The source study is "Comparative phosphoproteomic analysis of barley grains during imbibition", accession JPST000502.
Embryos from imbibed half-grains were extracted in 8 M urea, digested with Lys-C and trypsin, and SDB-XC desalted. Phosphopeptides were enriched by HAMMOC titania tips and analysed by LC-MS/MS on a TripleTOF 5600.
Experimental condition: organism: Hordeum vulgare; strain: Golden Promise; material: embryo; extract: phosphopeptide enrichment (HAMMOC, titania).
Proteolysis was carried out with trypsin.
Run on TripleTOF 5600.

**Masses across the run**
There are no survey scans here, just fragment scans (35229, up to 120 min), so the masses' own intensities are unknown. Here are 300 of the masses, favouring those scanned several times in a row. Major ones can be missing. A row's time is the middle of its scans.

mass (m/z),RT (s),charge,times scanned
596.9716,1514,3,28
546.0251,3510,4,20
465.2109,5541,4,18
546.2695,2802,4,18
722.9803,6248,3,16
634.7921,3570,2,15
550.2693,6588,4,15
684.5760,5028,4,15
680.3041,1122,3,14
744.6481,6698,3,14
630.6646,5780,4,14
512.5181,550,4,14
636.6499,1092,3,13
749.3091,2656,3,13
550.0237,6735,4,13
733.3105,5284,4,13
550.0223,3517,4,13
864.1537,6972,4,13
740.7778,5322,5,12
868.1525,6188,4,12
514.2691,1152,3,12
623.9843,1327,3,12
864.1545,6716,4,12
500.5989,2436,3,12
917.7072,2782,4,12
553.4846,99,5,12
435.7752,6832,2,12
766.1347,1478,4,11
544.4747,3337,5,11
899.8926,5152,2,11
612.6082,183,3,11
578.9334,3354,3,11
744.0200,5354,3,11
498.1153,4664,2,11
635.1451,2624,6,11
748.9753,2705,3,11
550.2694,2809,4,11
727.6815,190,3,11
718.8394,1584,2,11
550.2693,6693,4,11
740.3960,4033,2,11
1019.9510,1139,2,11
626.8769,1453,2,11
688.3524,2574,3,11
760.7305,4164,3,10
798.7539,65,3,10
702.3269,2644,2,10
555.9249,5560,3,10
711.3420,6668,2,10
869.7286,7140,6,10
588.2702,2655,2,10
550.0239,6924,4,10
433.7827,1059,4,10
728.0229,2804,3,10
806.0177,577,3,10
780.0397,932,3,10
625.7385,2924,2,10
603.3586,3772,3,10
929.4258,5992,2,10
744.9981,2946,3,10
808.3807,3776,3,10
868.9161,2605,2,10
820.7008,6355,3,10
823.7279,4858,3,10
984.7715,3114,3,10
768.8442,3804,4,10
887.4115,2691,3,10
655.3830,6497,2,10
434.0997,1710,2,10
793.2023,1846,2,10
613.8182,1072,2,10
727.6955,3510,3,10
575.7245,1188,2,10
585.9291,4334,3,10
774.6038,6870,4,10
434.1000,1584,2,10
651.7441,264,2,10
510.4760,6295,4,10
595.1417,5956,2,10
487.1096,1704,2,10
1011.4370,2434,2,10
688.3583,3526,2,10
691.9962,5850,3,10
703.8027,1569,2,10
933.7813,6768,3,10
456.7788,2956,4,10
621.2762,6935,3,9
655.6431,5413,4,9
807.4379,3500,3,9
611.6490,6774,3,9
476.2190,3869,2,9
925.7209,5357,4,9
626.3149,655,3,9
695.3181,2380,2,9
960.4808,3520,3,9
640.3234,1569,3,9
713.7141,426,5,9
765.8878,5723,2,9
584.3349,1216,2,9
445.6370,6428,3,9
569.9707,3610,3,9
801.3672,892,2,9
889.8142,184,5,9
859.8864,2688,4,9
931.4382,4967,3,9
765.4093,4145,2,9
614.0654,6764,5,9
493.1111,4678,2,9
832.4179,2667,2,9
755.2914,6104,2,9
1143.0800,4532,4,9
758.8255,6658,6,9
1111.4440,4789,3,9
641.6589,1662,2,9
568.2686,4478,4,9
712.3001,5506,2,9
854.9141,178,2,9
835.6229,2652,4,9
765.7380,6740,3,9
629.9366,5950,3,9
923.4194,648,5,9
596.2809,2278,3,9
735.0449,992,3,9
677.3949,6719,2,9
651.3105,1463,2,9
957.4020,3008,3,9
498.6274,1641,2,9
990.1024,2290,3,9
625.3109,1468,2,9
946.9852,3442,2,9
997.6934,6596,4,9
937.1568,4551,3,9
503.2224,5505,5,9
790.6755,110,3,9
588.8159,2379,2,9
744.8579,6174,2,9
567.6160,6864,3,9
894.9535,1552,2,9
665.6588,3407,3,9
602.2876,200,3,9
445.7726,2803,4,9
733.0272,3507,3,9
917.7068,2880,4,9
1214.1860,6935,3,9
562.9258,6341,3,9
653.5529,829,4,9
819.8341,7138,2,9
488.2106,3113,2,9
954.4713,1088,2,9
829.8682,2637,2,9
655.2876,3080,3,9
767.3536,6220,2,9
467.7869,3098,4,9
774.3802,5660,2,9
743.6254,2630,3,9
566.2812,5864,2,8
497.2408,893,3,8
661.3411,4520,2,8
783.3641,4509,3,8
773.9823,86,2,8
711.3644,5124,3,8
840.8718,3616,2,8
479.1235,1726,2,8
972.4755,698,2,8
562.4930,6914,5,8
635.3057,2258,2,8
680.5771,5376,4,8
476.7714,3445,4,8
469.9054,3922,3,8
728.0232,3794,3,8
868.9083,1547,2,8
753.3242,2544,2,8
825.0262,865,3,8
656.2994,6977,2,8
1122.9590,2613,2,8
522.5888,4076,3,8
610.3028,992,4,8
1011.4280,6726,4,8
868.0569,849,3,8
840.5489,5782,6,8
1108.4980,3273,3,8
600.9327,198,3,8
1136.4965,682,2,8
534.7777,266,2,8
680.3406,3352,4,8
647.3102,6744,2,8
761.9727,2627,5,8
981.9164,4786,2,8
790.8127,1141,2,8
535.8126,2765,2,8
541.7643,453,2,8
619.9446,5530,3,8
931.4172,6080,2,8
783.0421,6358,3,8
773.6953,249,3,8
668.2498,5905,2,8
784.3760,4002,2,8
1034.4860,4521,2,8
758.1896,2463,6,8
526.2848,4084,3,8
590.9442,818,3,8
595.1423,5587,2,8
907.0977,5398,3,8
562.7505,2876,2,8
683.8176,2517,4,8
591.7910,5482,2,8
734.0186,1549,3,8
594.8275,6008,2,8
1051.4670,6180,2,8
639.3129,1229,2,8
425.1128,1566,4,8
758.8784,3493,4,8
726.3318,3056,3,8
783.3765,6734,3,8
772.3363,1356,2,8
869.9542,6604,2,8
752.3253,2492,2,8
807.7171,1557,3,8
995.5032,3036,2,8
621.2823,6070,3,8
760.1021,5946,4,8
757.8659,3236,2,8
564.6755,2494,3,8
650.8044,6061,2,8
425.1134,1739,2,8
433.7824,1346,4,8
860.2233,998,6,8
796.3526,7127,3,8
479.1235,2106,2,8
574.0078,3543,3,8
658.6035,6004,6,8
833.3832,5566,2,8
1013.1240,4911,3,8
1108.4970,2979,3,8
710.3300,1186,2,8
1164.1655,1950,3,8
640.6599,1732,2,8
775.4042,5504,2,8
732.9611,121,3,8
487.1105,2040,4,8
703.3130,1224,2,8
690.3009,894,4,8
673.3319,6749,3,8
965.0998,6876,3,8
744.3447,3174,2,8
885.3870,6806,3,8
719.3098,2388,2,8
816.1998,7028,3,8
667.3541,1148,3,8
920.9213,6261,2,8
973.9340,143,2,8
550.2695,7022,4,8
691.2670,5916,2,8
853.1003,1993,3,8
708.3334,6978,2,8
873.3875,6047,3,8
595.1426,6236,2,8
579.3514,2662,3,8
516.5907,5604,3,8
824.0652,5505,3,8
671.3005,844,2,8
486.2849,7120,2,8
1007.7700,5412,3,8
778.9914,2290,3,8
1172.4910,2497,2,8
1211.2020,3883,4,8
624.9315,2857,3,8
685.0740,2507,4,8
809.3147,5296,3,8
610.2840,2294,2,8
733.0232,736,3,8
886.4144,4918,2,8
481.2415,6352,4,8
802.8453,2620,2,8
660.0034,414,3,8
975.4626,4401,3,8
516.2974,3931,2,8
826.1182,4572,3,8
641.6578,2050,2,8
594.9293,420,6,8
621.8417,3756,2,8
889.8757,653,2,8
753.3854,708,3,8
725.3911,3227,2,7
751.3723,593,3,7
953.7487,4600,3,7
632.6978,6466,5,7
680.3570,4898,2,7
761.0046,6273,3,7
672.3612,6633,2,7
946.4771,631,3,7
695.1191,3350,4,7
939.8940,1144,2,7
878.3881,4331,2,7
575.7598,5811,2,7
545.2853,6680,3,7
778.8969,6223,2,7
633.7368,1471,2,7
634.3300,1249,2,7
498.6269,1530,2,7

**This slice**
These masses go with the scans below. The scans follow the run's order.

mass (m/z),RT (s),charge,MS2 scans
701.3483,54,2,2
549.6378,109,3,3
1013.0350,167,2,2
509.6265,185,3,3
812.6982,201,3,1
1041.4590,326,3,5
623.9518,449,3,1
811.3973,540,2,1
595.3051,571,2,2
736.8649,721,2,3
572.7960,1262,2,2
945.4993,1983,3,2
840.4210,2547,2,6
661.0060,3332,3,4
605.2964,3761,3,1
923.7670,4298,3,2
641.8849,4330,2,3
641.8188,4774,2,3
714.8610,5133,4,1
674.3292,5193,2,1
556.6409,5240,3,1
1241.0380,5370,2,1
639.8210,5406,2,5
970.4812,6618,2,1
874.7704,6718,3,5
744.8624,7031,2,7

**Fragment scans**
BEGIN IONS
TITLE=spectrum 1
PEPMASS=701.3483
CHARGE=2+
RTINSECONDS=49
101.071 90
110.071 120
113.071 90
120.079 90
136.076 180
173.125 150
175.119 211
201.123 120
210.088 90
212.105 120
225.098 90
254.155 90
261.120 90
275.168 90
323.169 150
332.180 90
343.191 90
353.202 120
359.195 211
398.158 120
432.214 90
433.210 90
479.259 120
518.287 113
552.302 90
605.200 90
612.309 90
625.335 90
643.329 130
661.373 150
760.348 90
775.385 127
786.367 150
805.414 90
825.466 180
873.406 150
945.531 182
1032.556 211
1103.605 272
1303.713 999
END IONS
What each peak is: 275.168: y3, 479.259: y5, 873.406: y8, 201.123: b2, 359.195: b4, 945.531: y10-98, 1032.556: y11-98, 1103.605: y12-98, 552.302: y12-98^2+, 254.155: b3-18, 825.466: b9-98, 173.125: a2, 120.079: immonium F
Candidates, best first:
1) SLASAVGRT(ph)FGGAK	probable

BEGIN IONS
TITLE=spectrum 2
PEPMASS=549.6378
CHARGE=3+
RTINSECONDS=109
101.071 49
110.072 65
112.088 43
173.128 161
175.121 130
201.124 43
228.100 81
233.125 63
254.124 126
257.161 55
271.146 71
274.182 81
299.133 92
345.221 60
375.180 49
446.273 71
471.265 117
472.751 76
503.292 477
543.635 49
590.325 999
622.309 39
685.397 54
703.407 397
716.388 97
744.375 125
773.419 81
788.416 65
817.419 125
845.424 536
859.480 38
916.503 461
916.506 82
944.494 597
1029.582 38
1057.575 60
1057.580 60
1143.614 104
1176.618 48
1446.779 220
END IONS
What each peak is: 175.121: y1, 274.182: y2, 345.221: y3, 446.273: y4, 503.292: y5, 590.325: y6, 703.407: y7, 916.506: y10, 1176.618: y12, 1446.779: y14, 773.419: y15^2+, 201.124: b2, 471.265: b4, 788.416: b7, 845.424: b8, 944.494: b9, 472.751: b9^2+, 1057.580: b10, 257.161: y2-17, 685.397: y7-18, 173.128: a2, 916.503: a9, 1029.582: a10, 543.635: prec-18^3+
Candidates, best first:
1) TVNRPYGGVLSGTAVR	confident

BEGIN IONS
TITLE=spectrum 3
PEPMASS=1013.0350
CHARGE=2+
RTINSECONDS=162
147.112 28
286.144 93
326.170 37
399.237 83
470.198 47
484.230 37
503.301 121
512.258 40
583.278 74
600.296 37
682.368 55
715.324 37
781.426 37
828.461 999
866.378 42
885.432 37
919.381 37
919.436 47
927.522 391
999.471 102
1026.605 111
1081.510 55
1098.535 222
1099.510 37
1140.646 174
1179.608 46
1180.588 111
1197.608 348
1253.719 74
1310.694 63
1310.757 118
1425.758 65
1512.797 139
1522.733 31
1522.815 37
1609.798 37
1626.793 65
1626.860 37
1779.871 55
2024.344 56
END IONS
What each peak is: 147.112: y1, 503.301: y4, 828.461: y7, 927.522: y8, 1026.605: y9, 1140.646: y10, 1253.719: y11, 1310.757: y12, 1425.758: y13, 1512.797: y14, 1626.860: y15, 286.144: b3, 600.296: b6, 715.324: b7, 885.432: b9, 999.471: b10, 1098.535: b11, 1197.608: b12, 1779.871: b17, 1609.798: y15-17, 583.278: b6-17, 1081.510: b11-17, 1179.608: b12-18, 1180.588: b12-17, 326.170: internal VPE
Candidates, best first:
1) DAVINSDGLNVVPEVWAVK	confident

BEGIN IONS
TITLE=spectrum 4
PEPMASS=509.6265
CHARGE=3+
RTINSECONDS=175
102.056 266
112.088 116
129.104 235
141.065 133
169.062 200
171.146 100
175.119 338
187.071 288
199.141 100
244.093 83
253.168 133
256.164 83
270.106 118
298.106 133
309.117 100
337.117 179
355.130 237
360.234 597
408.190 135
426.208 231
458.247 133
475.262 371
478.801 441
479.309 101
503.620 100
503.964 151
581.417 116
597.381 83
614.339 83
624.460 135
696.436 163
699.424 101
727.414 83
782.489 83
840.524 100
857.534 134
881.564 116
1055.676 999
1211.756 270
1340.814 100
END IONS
What each peak is: 175.119: y1, 360.234: y3, 475.262: y4, 857.534: y7, 478.801: y8^2+, 1055.676: y9, 1211.756: y11, 1340.814: y12, 699.424: y13^2+, 187.071: b2, 614.339: y5-17, 727.414: y6-17, 169.062: b2-18, 298.106: b3-18, 355.130: b4-18, 102.056: a1, 503.620: prec-18^3+, 244.093: internal GEG, 256.164: internal GVV, 112.088: immonium R-17
Candidates, best first:
1) EGEGVVVLLRN(deam)GKR	confident

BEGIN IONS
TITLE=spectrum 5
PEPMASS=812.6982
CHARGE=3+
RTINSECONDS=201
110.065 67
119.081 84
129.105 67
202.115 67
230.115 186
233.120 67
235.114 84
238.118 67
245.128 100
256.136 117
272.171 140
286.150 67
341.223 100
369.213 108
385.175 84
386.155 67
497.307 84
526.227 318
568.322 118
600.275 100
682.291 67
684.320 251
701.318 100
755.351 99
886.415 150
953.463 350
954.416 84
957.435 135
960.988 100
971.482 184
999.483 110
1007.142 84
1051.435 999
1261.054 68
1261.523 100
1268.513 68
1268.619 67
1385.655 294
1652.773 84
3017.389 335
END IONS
What each peak is: 272.171: y2, 1051.435: y9, 526.227: y9^2+, 701.318: b6, 886.415: b8, 957.435: b9, 1385.655: b13, 568.322: y6-98, 953.463: y9-98, 245.128: internal PF
Candidates, best first:
1) EAPFQQGQANQSVPC(cam)QAAAT(ph)PR	probable

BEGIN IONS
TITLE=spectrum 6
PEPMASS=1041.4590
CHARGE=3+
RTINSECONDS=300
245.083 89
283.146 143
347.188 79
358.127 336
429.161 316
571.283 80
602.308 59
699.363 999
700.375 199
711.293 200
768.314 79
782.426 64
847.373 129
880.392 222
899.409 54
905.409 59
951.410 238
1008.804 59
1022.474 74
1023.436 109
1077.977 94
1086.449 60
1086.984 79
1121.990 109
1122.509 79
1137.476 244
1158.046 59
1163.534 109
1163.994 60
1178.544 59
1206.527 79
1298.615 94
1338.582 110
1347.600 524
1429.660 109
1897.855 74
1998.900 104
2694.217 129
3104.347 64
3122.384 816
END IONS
What each peak is: 347.188: y3, 602.308: y6, 699.363: y7, 880.392: y8, 951.410: y9, 1022.474: y10, 1137.476: y11, 847.373: y17^2+, 1998.900: y20, 1077.977: y22^2+, 1206.527: y25^2+, 2694.217: y28, 1347.600: y28^2+, 358.127: b3, 429.161: b4, 711.293: b7, 768.314: b8, 1429.660: b15, 1121.990: b24^2+, 1298.615: y28-98^2+, 1338.582: y28-18^2+, 905.409: b19-18^2+, 1897.855: b20-17, 1163.534: b25-98^2+, 1008.804: prec-98^3+
Candidates, best first:
1) (ac)-AEDAPNAGAEGVHPAPTEASADAAT(ph)PPASAEK	probable

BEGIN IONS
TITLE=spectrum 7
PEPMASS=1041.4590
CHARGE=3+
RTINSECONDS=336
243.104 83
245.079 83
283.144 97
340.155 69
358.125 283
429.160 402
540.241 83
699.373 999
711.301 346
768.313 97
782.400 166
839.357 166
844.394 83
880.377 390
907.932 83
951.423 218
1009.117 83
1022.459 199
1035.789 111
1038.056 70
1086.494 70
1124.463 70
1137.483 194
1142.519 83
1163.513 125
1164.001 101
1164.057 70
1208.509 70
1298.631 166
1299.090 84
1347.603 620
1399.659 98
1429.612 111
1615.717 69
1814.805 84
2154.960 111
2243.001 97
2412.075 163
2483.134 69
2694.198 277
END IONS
Same precursor as scan 6. Recurring here: that scan's b8, y7, y8, y9, y10, y11, y28 and y28^2+.
What each peak is: 699.373: y7, 880.377: y8, 951.423: y9, 1022.459: y10, 1137.483: y11, 1208.509: y12, 2154.960: y22, 1142.519: y23^2+, 2412.075: y25, 2483.134: y26, 1299.090: y27^2+, 2694.198: y28, 1347.603: y28^2+, 358.125: b3, 429.160: b4, 711.301: b7, 768.313: b8, 839.357: b9, 1124.463: b12, 1429.612: b15, 1086.494: b23^2+, 2243.001: b24, 782.400: y8-98, 1298.631: y28-98^2+, 1163.513: b25-98^2+, 1035.789: prec-17^3+, 245.079: internal ED, 540.241: internal PNAGAE
Candidates, best first:
1) (ac)-AEDAPNAGAEGVHPAPTEASADAAT(ph)PPASAEK	confident

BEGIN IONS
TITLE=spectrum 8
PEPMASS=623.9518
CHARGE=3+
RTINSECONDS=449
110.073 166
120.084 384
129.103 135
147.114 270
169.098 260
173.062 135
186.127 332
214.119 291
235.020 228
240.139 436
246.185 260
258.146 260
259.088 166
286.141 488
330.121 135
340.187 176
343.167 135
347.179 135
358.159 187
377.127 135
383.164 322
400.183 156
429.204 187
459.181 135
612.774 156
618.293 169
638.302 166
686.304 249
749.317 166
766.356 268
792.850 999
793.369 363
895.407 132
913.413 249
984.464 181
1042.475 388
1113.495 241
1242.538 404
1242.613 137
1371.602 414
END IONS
What each peak is: 147.114: y1, 246.185: y2, 895.407: y5, 1042.475: y6, 1113.495: y7, 1242.538: y8, 1371.602: y9, 686.304: y9^2+, 792.850: y11^2+, 286.141: b3, 400.183: b4, 129.103: y1-18, 612.774: y8-18^2+, 383.164: b4-17, 258.146: a3, 214.119: internal NV
Candidates, best first:
1) DGINVEEAFQC(gsh)IVK	probable

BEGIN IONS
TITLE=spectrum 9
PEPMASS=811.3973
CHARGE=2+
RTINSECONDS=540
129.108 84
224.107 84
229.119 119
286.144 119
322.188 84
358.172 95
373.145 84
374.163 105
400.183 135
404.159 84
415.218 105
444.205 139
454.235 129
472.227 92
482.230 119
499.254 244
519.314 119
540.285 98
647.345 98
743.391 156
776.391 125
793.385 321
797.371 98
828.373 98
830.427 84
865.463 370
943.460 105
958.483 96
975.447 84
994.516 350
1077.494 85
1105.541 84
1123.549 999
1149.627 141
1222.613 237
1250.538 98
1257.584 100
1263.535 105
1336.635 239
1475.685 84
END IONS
Relative to scan 8, this peptide measures about 248.05 Da lighter. Recurring here: that scan's b3 and b4. Shifted by that mass: scan 8's y5 to 647.345, y9 to 1123.549.
What each peak is: 647.345: y5, 865.463: y7, 994.516: y8, 1123.549: y9, 1222.613: y10, 286.144: b3, 400.183: b4, 499.254: b5, 828.373: b8, 975.447: b9, 1263.535: b11, 1475.685: b13, 1105.541: y9-18, 482.230: b5-17, 229.119: internal VE
Candidates, best first:
1) DGINVEEAFQC(cam)IVK	confident

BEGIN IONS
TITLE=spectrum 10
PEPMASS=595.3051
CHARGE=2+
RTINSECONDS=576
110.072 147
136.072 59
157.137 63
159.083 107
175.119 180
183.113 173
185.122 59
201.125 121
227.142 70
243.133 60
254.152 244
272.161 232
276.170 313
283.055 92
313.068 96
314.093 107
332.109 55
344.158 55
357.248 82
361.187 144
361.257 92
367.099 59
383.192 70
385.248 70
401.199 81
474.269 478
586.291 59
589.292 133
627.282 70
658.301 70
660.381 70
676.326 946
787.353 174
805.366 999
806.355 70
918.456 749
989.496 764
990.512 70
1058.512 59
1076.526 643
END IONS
What each peak is: 175.119: y1, 361.187: y3, 474.269: y4, 589.292: y5, 676.326: y6, 805.366: y7, 918.456: y8, 989.496: y9, 1076.526: y10, 201.125: b2, 272.161: b3, 385.248: b4, 344.158: y3-17, 787.353: y7-18, 1058.512: y10-18, 183.113: b2-18, 254.152: b3-18, 357.248: a4, 243.133: internal LE, 332.109: internal ESD
Candidates, best first:
1) ISALESDIADR	confident

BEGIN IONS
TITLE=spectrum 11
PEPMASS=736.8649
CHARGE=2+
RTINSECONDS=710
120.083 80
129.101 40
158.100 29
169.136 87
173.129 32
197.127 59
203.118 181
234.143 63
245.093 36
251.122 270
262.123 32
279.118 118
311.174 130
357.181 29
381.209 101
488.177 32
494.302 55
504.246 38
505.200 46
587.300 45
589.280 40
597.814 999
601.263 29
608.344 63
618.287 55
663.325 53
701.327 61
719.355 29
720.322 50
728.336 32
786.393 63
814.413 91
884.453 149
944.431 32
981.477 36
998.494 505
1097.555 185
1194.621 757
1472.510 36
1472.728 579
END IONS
What each peak is: 234.143: y2, 381.209: y3, 494.302: y4, 608.344: y5, 884.453: y7, 998.494: y8, 1097.555: y9, 1194.621: y10, 597.814: y10^2+, 663.325: y11^2+, 279.118: b2, 589.280: b5, 129.101: y1-18, 981.477: y8-17, 251.122: a2, 1472.728: prec, 197.127: internal PV, 311.174: internal PVN, 504.246: internal FENI, 505.200: internal NFEN, 701.327: internal PVNFEN, 120.083: immonium F
Candidates, best first:
1) FMPVNFENIFSK	confident

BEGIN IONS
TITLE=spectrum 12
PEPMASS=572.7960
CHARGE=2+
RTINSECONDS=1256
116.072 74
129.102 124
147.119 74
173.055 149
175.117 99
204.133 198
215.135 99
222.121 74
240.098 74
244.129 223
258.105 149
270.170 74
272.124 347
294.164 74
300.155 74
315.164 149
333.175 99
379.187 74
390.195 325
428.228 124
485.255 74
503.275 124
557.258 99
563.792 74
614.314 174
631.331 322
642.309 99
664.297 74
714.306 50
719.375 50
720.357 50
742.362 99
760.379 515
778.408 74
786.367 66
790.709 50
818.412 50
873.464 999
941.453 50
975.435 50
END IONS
What each peak is: 204.133: y2, 333.175: y3, 390.195: y4, 503.275: y5, 631.331: y6, 760.379: y7, 873.464: y8, 173.055: b2, 272.124: b3, 642.309: b6, 941.453: b9, 129.102: y1-18, 315.164: y3-18, 614.314: y6-17, 742.362: y7-18, 428.228: y8-18^2+, 244.129: a3, 563.792: prec-18^2+, 240.098: internal EQ-18, 258.105: internal EQ, 300.155: internal IGE
Candidates, best first:
1) DGVLEQIGEGK	confident

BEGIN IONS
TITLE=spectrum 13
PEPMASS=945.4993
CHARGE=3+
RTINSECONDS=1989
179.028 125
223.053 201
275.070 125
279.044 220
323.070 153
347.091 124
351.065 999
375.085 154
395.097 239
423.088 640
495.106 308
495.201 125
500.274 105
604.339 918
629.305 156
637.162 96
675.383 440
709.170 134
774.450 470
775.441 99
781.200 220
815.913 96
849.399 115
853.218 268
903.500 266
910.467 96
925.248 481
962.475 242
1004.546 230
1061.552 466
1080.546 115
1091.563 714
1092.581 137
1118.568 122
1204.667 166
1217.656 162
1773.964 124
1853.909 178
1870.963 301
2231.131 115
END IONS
What each peak is: 604.339: y6, 675.383: y7, 774.450: y8, 903.500: y9, 1004.546: y10, 1091.563: y11, 1204.667: y12, 1773.964: y18, 500.274: b5, 629.305: b6, 849.399: b8, 962.475: b9, 1061.552: b10, 1118.568: b11, 1217.656: b12, 2231.131: b22
Candidates, best first:
1) VSEALEYGLVGVNEGLISTEVAPFGGVK	probable
2) VSEALEYGLVGVNEGIISTEVAPFGGVK	unlikely
Leucine and isoleucine cannot be told apart here.

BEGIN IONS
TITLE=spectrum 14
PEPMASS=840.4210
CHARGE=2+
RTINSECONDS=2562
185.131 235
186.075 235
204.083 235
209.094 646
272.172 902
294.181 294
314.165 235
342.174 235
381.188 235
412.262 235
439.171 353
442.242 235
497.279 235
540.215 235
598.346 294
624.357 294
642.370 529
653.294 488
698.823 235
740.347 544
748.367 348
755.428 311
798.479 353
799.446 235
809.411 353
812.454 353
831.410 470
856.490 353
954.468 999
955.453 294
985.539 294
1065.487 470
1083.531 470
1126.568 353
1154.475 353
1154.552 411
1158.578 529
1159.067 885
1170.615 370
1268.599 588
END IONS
What each peak is: 272.172: y2, 439.171: y3, 540.215: y4, 653.294: y5, 740.347: y6, 954.468: y8, 1154.552: y10, 1268.599: y11, 698.823: y12^2+, 748.367: y13^2+, 185.131: b2, 412.262: b4, 442.242: y4-98, 755.428: y7-98, 856.490: y8-98, 985.539: y9-98, 1065.487: y9-18, 1170.615: y11-98, 809.411: b8-18, 831.410: prec-18^2+
Candidates, best first:
1) IAVQNAETLSLTS(ph)PR	probable

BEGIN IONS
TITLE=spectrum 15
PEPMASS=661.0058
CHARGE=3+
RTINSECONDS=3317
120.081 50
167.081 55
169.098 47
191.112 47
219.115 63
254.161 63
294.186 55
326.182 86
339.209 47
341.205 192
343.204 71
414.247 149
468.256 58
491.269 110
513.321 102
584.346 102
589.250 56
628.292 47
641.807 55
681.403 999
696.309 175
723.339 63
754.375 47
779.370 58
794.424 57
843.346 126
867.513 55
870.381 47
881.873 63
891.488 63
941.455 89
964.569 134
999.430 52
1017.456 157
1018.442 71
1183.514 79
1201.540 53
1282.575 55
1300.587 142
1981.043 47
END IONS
What each peak is: 343.204: y3, 414.247: y4, 513.321: y5, 584.346: y6, 681.403: y7, 341.205: y7^2+, 867.513: y9, 964.569: y10, 254.161: b2, 589.250: b5, 870.381: b8, 1017.456: b9, 1201.540: b11, 1300.587: b12, 326.182: y3-17, 491.269: b5-98, 999.430: b9-18, 1183.514: b11-18, 1282.575: b12-18, 641.807: b12-18^2+, 169.098: internal PA, 120.081: immonium F
Candidates, best first:
1) RPAPS(ph)PPSFPSVPAVAPAR	confident

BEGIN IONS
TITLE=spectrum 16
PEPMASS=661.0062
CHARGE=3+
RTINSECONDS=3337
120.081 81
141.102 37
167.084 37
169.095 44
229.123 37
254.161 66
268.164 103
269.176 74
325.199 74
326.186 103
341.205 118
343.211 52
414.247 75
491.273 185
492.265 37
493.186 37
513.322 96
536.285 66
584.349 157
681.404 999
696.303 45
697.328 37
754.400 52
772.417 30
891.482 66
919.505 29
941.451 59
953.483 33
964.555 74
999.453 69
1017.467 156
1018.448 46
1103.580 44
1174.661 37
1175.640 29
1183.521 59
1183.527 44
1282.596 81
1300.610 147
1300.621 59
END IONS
Same precursor as scan 15 and at about the same time. The peaks in common include scan 15's b9, b12, y3, y4, y6, y7, y7^2+ and y10.
What each peak is: 343.211: y3, 414.247: y4, 584.349: y6, 681.404: y7, 341.205: y7^2+, 964.555: y10, 254.161: b2, 325.199: b3, 1017.467: b9, 1300.610: b12, 326.186: y3-17, 491.273: b5-98, 772.417: b8-98, 999.453: b9-18, 1183.527: b11-18, 1282.596: b12-18, 268.164: internal VPA, 120.081: immonium F
Candidates, best first:
1) RPAPS(ph)PPSFPSVPAVAPAR	probable
2) RPAPSPPS(ph)FPSVPAVAPAR	unlikely
Too few site-determining ions to place the modification firmly.

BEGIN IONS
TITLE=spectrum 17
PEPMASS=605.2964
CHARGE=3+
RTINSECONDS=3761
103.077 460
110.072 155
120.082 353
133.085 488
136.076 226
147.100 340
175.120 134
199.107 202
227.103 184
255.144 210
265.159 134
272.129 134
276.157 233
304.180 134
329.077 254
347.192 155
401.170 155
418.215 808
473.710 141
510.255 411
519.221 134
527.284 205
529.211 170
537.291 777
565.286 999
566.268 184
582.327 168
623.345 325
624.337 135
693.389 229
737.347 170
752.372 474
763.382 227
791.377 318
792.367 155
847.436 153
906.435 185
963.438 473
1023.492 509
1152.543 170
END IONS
What each peak is: 276.157: y2, 347.192: y3, 510.255: y4, 623.345: y5, 752.372: y6, 1023.492: y9, 1152.543: y10, 304.180: b2, 418.215: b3, 565.286: b4, 791.377: b6, 963.438: b8, 473.710: b8-17^2+, 537.291: a4, 763.382: a6, 199.107: internal PE-28, 227.103: internal PE, 120.082: immonium F, 136.076: immonium Y
Candidates, best first:
1) RFNFPEN(deam)GVELYAEK	confident

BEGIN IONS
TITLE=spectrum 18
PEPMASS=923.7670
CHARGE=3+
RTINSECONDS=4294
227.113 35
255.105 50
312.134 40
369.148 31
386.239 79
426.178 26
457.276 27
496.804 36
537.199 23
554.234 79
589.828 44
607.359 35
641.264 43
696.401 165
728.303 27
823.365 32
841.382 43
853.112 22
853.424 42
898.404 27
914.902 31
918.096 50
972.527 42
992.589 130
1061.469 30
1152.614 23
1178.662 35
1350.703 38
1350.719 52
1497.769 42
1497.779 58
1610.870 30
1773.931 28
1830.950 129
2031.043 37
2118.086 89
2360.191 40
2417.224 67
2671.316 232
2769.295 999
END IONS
What each peak is: 386.239: y4, 457.276: y5, 696.401: y8, 992.589: y11, 496.804: y11^2+, 1178.662: y13, 589.828: y13^2+, 1350.703: y15, 1497.769: y16, 1610.870: y17, 1773.931: y18, 1830.950: y19, 972.527: y20^2+, 2031.043: y21, 2118.086: y22, 2360.191: y25, 2417.224: y26, 255.105: b4-98, 312.134: b5-98, 369.148: b6-98, 426.178: b7-98, 554.234: b8-98, 641.264: b9-98, 728.303: b10-98, 841.382: b11-98, 898.404: b12-98, 1061.469: b13-98, 918.096: prec-17^3+, 2769.295: prec
Candidates, best first:
1) GGS(ph)AGGGQSSLGYLFGDGEPAKPAAAPAAK	confident

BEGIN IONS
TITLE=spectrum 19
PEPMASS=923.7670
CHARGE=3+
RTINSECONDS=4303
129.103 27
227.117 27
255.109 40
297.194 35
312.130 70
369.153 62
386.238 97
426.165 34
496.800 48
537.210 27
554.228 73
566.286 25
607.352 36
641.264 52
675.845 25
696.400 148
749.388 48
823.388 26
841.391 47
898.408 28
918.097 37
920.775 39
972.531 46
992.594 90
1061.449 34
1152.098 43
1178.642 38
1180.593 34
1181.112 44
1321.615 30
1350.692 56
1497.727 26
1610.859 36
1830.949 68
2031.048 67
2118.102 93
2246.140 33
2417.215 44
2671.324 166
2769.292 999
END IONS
Same precursor as scan 18 and at about the same time. Shared peaks include that scan's y13, y15, y17, y19, y20^2+, y21, y22 and y26.
What each peak is: 386.238: y4, 696.400: y8, 992.594: y11, 496.800: y11^2+, 1178.642: y13, 1350.692: y15, 675.845: y15^2+, 749.388: y16^2+, 1610.859: y17, 1830.949: y19, 972.531: y20^2+, 2031.048: y21, 2118.102: y22, 2246.140: y23, 1152.098: y24^2+, 1180.593: y25^2+, 2417.215: y26, 129.103: y1-18, 255.109: b4-98, 312.130: b5-98, 369.153: b6-98, 554.228: b8-98, 641.264: b9-98, 841.391: b11-98, 898.408: b12-98, 1061.449: b13-98, 1321.615: b15-98, 918.097: prec-17^3+, 2769.292: prec, 297.194: internal PAK
Candidates, best first:
1) GGS(ph)AGGGQSSLGYLFGDGEPAKPAAAPAAK	confident

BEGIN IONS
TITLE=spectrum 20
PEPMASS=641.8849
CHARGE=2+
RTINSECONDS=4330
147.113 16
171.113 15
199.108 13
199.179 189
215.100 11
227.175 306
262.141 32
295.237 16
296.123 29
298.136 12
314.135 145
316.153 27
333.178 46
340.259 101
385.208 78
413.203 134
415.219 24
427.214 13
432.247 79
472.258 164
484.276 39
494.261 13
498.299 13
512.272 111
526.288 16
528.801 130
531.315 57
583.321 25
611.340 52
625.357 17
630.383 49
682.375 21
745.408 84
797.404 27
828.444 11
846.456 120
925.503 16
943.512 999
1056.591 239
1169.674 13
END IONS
What each peak is: 147.113: y1, 262.141: y2, 333.178: y3, 432.247: y4, 531.315: y5, 630.383: y6, 745.408: y7, 846.456: y8, 943.512: y9, 472.258: y9^2+, 1056.591: y10, 528.801: y10^2+, 1169.674: y11, 227.175: b2, 340.259: b3, 316.153: y3-17, 415.219: y4-17, 828.444: y8-18, 925.503: y9-18, 199.179: a2, 171.113: internal VA, 199.108: internal PT, 296.123: internal PTD-18, 314.135: internal PTD, 385.208: internal VVAD, 413.203: internal PTDV, 512.272: internal PTDVV, 611.340: internal PTDVVV
Candidates, best first:
1) LLLPTDVVVADK	confident

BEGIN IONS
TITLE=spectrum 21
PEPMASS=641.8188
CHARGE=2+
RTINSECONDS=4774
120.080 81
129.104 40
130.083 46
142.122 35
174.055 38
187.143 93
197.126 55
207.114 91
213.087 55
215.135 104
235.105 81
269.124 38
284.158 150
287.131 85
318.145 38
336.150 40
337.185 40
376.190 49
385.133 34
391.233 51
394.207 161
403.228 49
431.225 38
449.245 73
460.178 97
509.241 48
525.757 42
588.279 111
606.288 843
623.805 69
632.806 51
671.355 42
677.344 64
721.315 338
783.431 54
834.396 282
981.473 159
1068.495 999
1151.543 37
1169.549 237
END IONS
What each peak is: 337.185: y2, 394.207: y3, 509.241: y4, 606.288: y5, 721.315: y6, 834.396: y7, 981.473: y8, 1068.495: y9, 1169.549: y10, 215.135: b2, 449.245: b4, 677.344: b6, 129.104: y1-18, 588.279: y5-18, 525.757: y9-18^2+, 1151.543: y10-18, 197.126: b2-18, 284.158: b3-18, 431.225: b4-18, 187.143: a2, 632.806: prec-18^2+, 207.114: internal SF-28, 213.087: internal DP, 235.105: internal SF, 385.133: internal DPDG, 460.178: internal PDGW(kyn), 120.080: immonium F
Candidates, best first:
1) ITSFLDPDGW(kyn)K	probable

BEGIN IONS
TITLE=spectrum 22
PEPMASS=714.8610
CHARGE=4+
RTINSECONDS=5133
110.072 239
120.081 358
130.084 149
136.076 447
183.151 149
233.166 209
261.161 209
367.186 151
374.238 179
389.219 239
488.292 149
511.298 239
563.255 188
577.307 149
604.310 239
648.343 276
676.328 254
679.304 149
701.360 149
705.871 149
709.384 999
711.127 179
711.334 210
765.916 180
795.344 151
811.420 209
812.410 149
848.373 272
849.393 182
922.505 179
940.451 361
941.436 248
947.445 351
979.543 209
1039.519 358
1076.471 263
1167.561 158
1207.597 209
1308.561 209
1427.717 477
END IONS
What each peak is: 374.238: y4, 511.298: y5, 922.505: y9, 979.543: y10, 1207.597: y12, 604.310: y12^2+, 709.384: y14^2+, 765.916: y15^2+, 563.255: b5, 676.328: b6, 848.373: b8, 947.445: b9, 1076.471: b10, 130.084: y1-17, 1308.561: b12-18, 711.334: b13-18^2+, 110.072: immonium H, 120.081: immonium F, 136.076: immonium Y
Candidates, best first:
1) DGKFDLN(deam)GVEYSLPINNGPNSLHGGLK	probable

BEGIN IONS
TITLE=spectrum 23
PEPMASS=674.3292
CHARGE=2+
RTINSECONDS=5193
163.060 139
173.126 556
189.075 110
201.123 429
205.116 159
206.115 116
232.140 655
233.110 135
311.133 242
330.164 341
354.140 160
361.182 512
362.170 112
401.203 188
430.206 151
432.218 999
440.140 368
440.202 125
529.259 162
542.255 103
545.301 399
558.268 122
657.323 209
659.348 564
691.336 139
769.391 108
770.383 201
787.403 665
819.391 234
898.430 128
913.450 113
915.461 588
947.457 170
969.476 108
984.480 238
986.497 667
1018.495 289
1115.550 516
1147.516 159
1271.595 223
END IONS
What each peak is: none
Candidates, best first: unidentified

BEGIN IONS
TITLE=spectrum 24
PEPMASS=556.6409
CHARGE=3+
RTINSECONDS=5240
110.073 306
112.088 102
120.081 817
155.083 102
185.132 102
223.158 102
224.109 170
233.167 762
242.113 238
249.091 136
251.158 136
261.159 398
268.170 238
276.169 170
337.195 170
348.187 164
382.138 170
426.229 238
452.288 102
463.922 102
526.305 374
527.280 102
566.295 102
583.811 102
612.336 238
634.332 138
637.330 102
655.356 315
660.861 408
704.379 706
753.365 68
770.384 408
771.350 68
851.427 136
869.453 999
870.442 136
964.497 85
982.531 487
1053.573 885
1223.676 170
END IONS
What each peak is: 276.169: y2, 526.305: y4, 655.356: y5, 770.384: y6, 869.453: y7, 982.531: y8, 1053.573: y9, 527.280: y9^2+, 1223.676: y11, 612.336: y11^2+, 660.861: y12^2+, 704.379: y13^2+, 261.159: b2, 348.187: b3, 637.330: y5-18, 753.365: y6-17, 851.427: y7-18, 426.229: y7-18^2+, 233.167: a2, 155.083: internal PG, 242.113: internal SPG, 382.138: internal DEH, 452.288: internal PGLAI, 110.073: immonium H, 120.081: immonium F
Candidates, best first:
1) LFSPGLAIVDEHLTR	confident

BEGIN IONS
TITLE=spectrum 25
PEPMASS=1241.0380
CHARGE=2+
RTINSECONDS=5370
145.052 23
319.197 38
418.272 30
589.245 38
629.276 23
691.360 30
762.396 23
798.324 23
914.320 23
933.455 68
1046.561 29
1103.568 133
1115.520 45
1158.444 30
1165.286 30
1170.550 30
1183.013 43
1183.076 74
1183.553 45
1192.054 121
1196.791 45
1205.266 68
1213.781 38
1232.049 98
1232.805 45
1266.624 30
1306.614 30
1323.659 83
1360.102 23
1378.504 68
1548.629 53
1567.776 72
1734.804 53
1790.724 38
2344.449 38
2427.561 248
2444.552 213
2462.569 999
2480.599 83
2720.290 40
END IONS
What each peak is: 319.197: y3, 418.272: y4, 691.360: y7, 762.396: y8, 933.455: y10, 1046.561: y11, 1103.568: y12, 1266.624: y13, 1323.659: y14, 1567.776: y16, 1734.804: y17, 589.245: b6, 914.320: b9, 1158.444: b11, 1378.504: b13, 1548.629: b15, 1790.724: b18, 1306.614: y14-17, 1192.054: prec-98^2+, 1232.049: prec-18^2+
Candidates, best first:
1) SGSELDGTS(ph)PFGYGLGNAASDVTAK	likely
2) SGSELDGT(ph)SPFGYGLGNAASDVTAK	unlikely
Too few site-determining ions to place the modification firmly.

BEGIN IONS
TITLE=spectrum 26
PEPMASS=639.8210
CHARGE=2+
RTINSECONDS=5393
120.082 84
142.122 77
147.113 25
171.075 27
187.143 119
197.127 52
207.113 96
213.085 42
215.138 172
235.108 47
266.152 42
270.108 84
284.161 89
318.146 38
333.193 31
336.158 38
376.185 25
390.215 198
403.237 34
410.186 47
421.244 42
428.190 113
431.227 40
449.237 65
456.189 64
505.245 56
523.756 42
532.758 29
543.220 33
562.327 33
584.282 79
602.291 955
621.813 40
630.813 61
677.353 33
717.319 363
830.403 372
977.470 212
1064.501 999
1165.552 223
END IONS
Against scan 21, the neutral mass is about 4.00 Da lighter. Shared peaks include that scan's b2, b4 and b6. Shifted by that mass: scan 21's y2 to 333.193, y3 to 390.215, y4 to 505.245, y5 to 602.291, y6 to 717.319.
What each peak is: 147.113: y1, 333.193: y2, 390.215: y3, 505.245: y4, 602.291: y5, 717.319: y6, 830.403: y7, 977.470: y8, 1064.501: y9, 532.758: y9^2+, 1165.552: y10, 215.138: b2, 449.237: b4, 562.327: b5, 677.353: b6, 584.282: y5-18, 523.756: y9-18^2+, 197.127: b2-18, 284.161: b3-18, 431.227: b4-18, 187.143: a2, 421.244: a4, 630.813: prec-18^2+, 207.113: internal SF-28, 213.085: internal DP, 235.108: internal SF, 270.108: internal PDG, 318.146: internal TSF-18, 336.158: internal TSF, 376.185: internal FLD, 456.189: internal PDGW, 120.082: immonium F
Candidates, best first:
1) ITSFLDPDGWK	confident

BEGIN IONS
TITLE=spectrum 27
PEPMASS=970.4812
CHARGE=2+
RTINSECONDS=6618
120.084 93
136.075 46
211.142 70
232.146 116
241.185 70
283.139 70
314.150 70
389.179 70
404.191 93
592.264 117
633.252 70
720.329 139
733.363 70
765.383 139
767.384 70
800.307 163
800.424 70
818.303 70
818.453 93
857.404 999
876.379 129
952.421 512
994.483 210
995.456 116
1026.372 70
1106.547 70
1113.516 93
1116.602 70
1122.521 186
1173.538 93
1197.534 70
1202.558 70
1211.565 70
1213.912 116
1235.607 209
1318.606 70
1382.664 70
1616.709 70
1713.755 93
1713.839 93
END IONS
What each peak is: 404.191: y4, 1122.521: y11, 1235.607: y12, 857.404: y16^2+, 818.453: b7, 120.084: immonium F
Candidates, best first:
1) IIPSFM(ox)IQGGDFTLGDGR	probable

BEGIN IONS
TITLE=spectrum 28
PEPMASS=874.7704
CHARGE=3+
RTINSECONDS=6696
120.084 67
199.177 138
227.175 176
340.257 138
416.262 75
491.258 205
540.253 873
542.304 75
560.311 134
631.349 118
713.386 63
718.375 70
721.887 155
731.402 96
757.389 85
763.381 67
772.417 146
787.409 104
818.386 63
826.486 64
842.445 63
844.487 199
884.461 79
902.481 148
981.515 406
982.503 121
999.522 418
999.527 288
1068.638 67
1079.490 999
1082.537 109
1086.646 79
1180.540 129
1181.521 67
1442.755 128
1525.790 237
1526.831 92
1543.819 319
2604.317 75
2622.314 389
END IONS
What each peak is: 416.262: y4, 560.311: y6, 631.349: y7, 718.375: y8, 1079.490: y11, 540.253: y11^2+, 1180.540: y12, 227.175: b2, 340.257: b3, 844.487: b9, 1442.755: b15, 1543.819: b16, 542.304: y6-18, 787.409: y9-98, 884.461: y10-98, 981.515: y11-98, 491.258: y11-98^2+, 1082.537: y12-98, 826.486: b9-18, 1525.790: b16-18, 199.177: a2
Candidates, best first:
1) LILFGGATALEGNNATPPS(ph)SAGSAGIR	likely
2) LILFGGATALEGNNATPPSS(ph)AGSAGIR	unlikely
Too few site-determining ions to place the modification firmly.

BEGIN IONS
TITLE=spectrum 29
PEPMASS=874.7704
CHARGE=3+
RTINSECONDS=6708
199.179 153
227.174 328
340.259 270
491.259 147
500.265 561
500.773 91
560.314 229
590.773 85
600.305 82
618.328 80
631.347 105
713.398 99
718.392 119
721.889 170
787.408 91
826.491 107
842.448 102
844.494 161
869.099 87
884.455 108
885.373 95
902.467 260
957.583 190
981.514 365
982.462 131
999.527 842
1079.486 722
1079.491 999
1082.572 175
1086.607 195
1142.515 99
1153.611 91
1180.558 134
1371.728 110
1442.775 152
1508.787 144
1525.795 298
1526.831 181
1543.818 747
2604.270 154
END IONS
What each peak is: 560.314: y6, 631.347: y7, 718.392: y8, 885.373: y9, 1079.486: y11, 1180.558: y12, 590.773: y12^2+, 227.174: b2, 340.259: b3, 844.494: b9, 957.583: b10, 1086.607: b11, 1371.728: b14, 1442.775: b15, 1543.818: b16, 787.408: y9-98, 884.455: y10-98, 981.514: y11-98, 491.259: y11-98^2+, 1082.572: y12-98, 1153.611: y13-98, 826.491: b9-18, 1525.795: b16-18, 199.179: a2, 869.099: prec-17^3+
Candidates, best first:
1) LILFGGATALEGNNATPPS(ph)SAGSAGIR	probable
2) LILFGGATALEGNNATPPSS(ph)AGSAGIR	unlikely
Too few site-determining ions to place the modification firmly.

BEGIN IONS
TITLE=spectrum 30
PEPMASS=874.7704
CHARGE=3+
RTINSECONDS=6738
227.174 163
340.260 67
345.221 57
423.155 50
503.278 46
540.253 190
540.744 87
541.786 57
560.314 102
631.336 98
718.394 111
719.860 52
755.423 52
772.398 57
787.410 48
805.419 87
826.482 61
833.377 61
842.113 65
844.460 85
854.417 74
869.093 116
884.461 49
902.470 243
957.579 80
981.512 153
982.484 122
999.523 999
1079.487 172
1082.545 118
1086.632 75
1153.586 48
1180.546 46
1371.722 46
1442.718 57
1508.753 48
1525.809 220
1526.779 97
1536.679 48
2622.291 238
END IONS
What each peak is: 345.221: y3, 560.314: y6, 718.394: y8, 805.419: y9, 902.470: y10, 999.523: y11, 1180.546: y12, 1536.679: y16, 833.377: y17^2+, 227.174: b2, 340.260: b3, 957.579: b10, 1086.632: b11, 1371.722: b14, 787.410: y9-18, 884.461: y10-18, 981.512: y11-18, 982.484: y11-17, 1082.545: y12-98, 541.786: y12-98^2+, 1153.586: y13-98, 719.860: y16-98^2+, 826.482: b9-18, 1525.809: b16-98, 842.113: prec-98^3+, 869.093: prec-17^3+, 2622.291: prec
Candidates, best first:
1) LILFGGATALEGNNAT(ph)PPSSAGSAGIR	possible
2) LILFGGATALEGNNATPPS(ph)SAGSAGIR	possible
3) LILFGGATALEGNNATPPSS(ph)AGSAGIR	unlikely
Too few site-determining ions to place the modification firmly.

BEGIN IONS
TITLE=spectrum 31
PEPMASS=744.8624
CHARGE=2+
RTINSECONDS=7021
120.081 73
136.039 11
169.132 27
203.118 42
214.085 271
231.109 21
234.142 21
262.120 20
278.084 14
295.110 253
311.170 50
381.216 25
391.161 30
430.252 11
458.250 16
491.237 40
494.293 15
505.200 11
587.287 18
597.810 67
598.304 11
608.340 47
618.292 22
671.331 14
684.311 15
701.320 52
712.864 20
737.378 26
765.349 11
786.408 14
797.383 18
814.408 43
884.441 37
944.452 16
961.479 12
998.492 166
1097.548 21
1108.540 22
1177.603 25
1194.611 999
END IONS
Against scan 11, the neutral mass is about 15.99 Da heavier. Recurring here: scan 11's y3, y4, y5, y7, y8, y9, y10 and y10^2+. Moved by the same mass, divided by the ion's charge: that scan's b2 to 295.110, y11^2+ to 671.331.
What each peak is: 234.142: y2, 381.216: y3, 494.293: y4, 608.340: y5, 737.378: y6, 884.441: y7, 998.492: y8, 1097.548: y9, 1194.611: y10, 597.810: y10^2+, 671.331: y11^2+, 295.110: b2, 491.237: b4, 1177.603: y10-17, 712.864: prec-64^2+, 262.120: internal NF, 311.170: internal PVN, 391.161: internal NFE, 505.200: internal NFEN, 701.320: internal PVNFEN, 120.081: immonium F
Candidates, best first:
1) FM(ox)PVNFENIFSK	confident

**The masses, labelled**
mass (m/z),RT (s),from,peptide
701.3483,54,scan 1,SLASAVGRT(ph)FGGAK
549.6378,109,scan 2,TVNRPYGGVLSGTAVR
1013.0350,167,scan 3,DAVINSDGLNVVPEVWAVK
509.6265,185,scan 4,EGEGVVVLLRN(deam)GKR
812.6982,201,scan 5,EAPFQQGQANQSVPC(cam)QAAAT(ph)PR
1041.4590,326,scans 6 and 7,(ac)-AEDAPNAGAEGVHPAPTEASADAAT(ph)PPASAEK
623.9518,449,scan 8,DGINVEEAFQC(gsh)IVK
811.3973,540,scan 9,DGINVEEAFQC(cam)IVK
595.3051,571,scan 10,ISALESDIADR
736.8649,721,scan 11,FMPVNFENIFSK
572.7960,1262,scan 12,DGVLEQIGEGK
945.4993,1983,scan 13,VSEALEYGLVGVNEGLISTEVAPFGGVK
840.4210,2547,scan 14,IAVQNAETLSLTS(ph)PR
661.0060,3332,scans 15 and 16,RPAPS(ph)PPSFPSVPAVAPAR
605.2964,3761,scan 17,RFNFPEN(deam)GVELYAEK
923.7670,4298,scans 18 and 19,GGS(ph)AGGGQSSLGYLFGDGEPAKPAAAPAAK
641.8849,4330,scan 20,LLLPTDVVVADK
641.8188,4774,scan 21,ITSFLDPDGW(kyn)K
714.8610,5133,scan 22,DGKFDLN(deam)GVEYSLPINNGPNSLHGGLK
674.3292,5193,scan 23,no label
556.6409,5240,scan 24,LFSPGLAIVDEHLTR
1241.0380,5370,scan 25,SGSELDGTS(ph)PFGYGLGNAASDVTAK (site uncertain)
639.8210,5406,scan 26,ITSFLDPDGWK
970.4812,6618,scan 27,IIPSFM(ox)IQGGDFTLGDGR
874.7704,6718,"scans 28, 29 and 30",LILFGGATALEGNNATPPS(ph)SAGSAGIR (site uncertain)
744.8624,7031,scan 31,FM(ox)PVNFENIFSK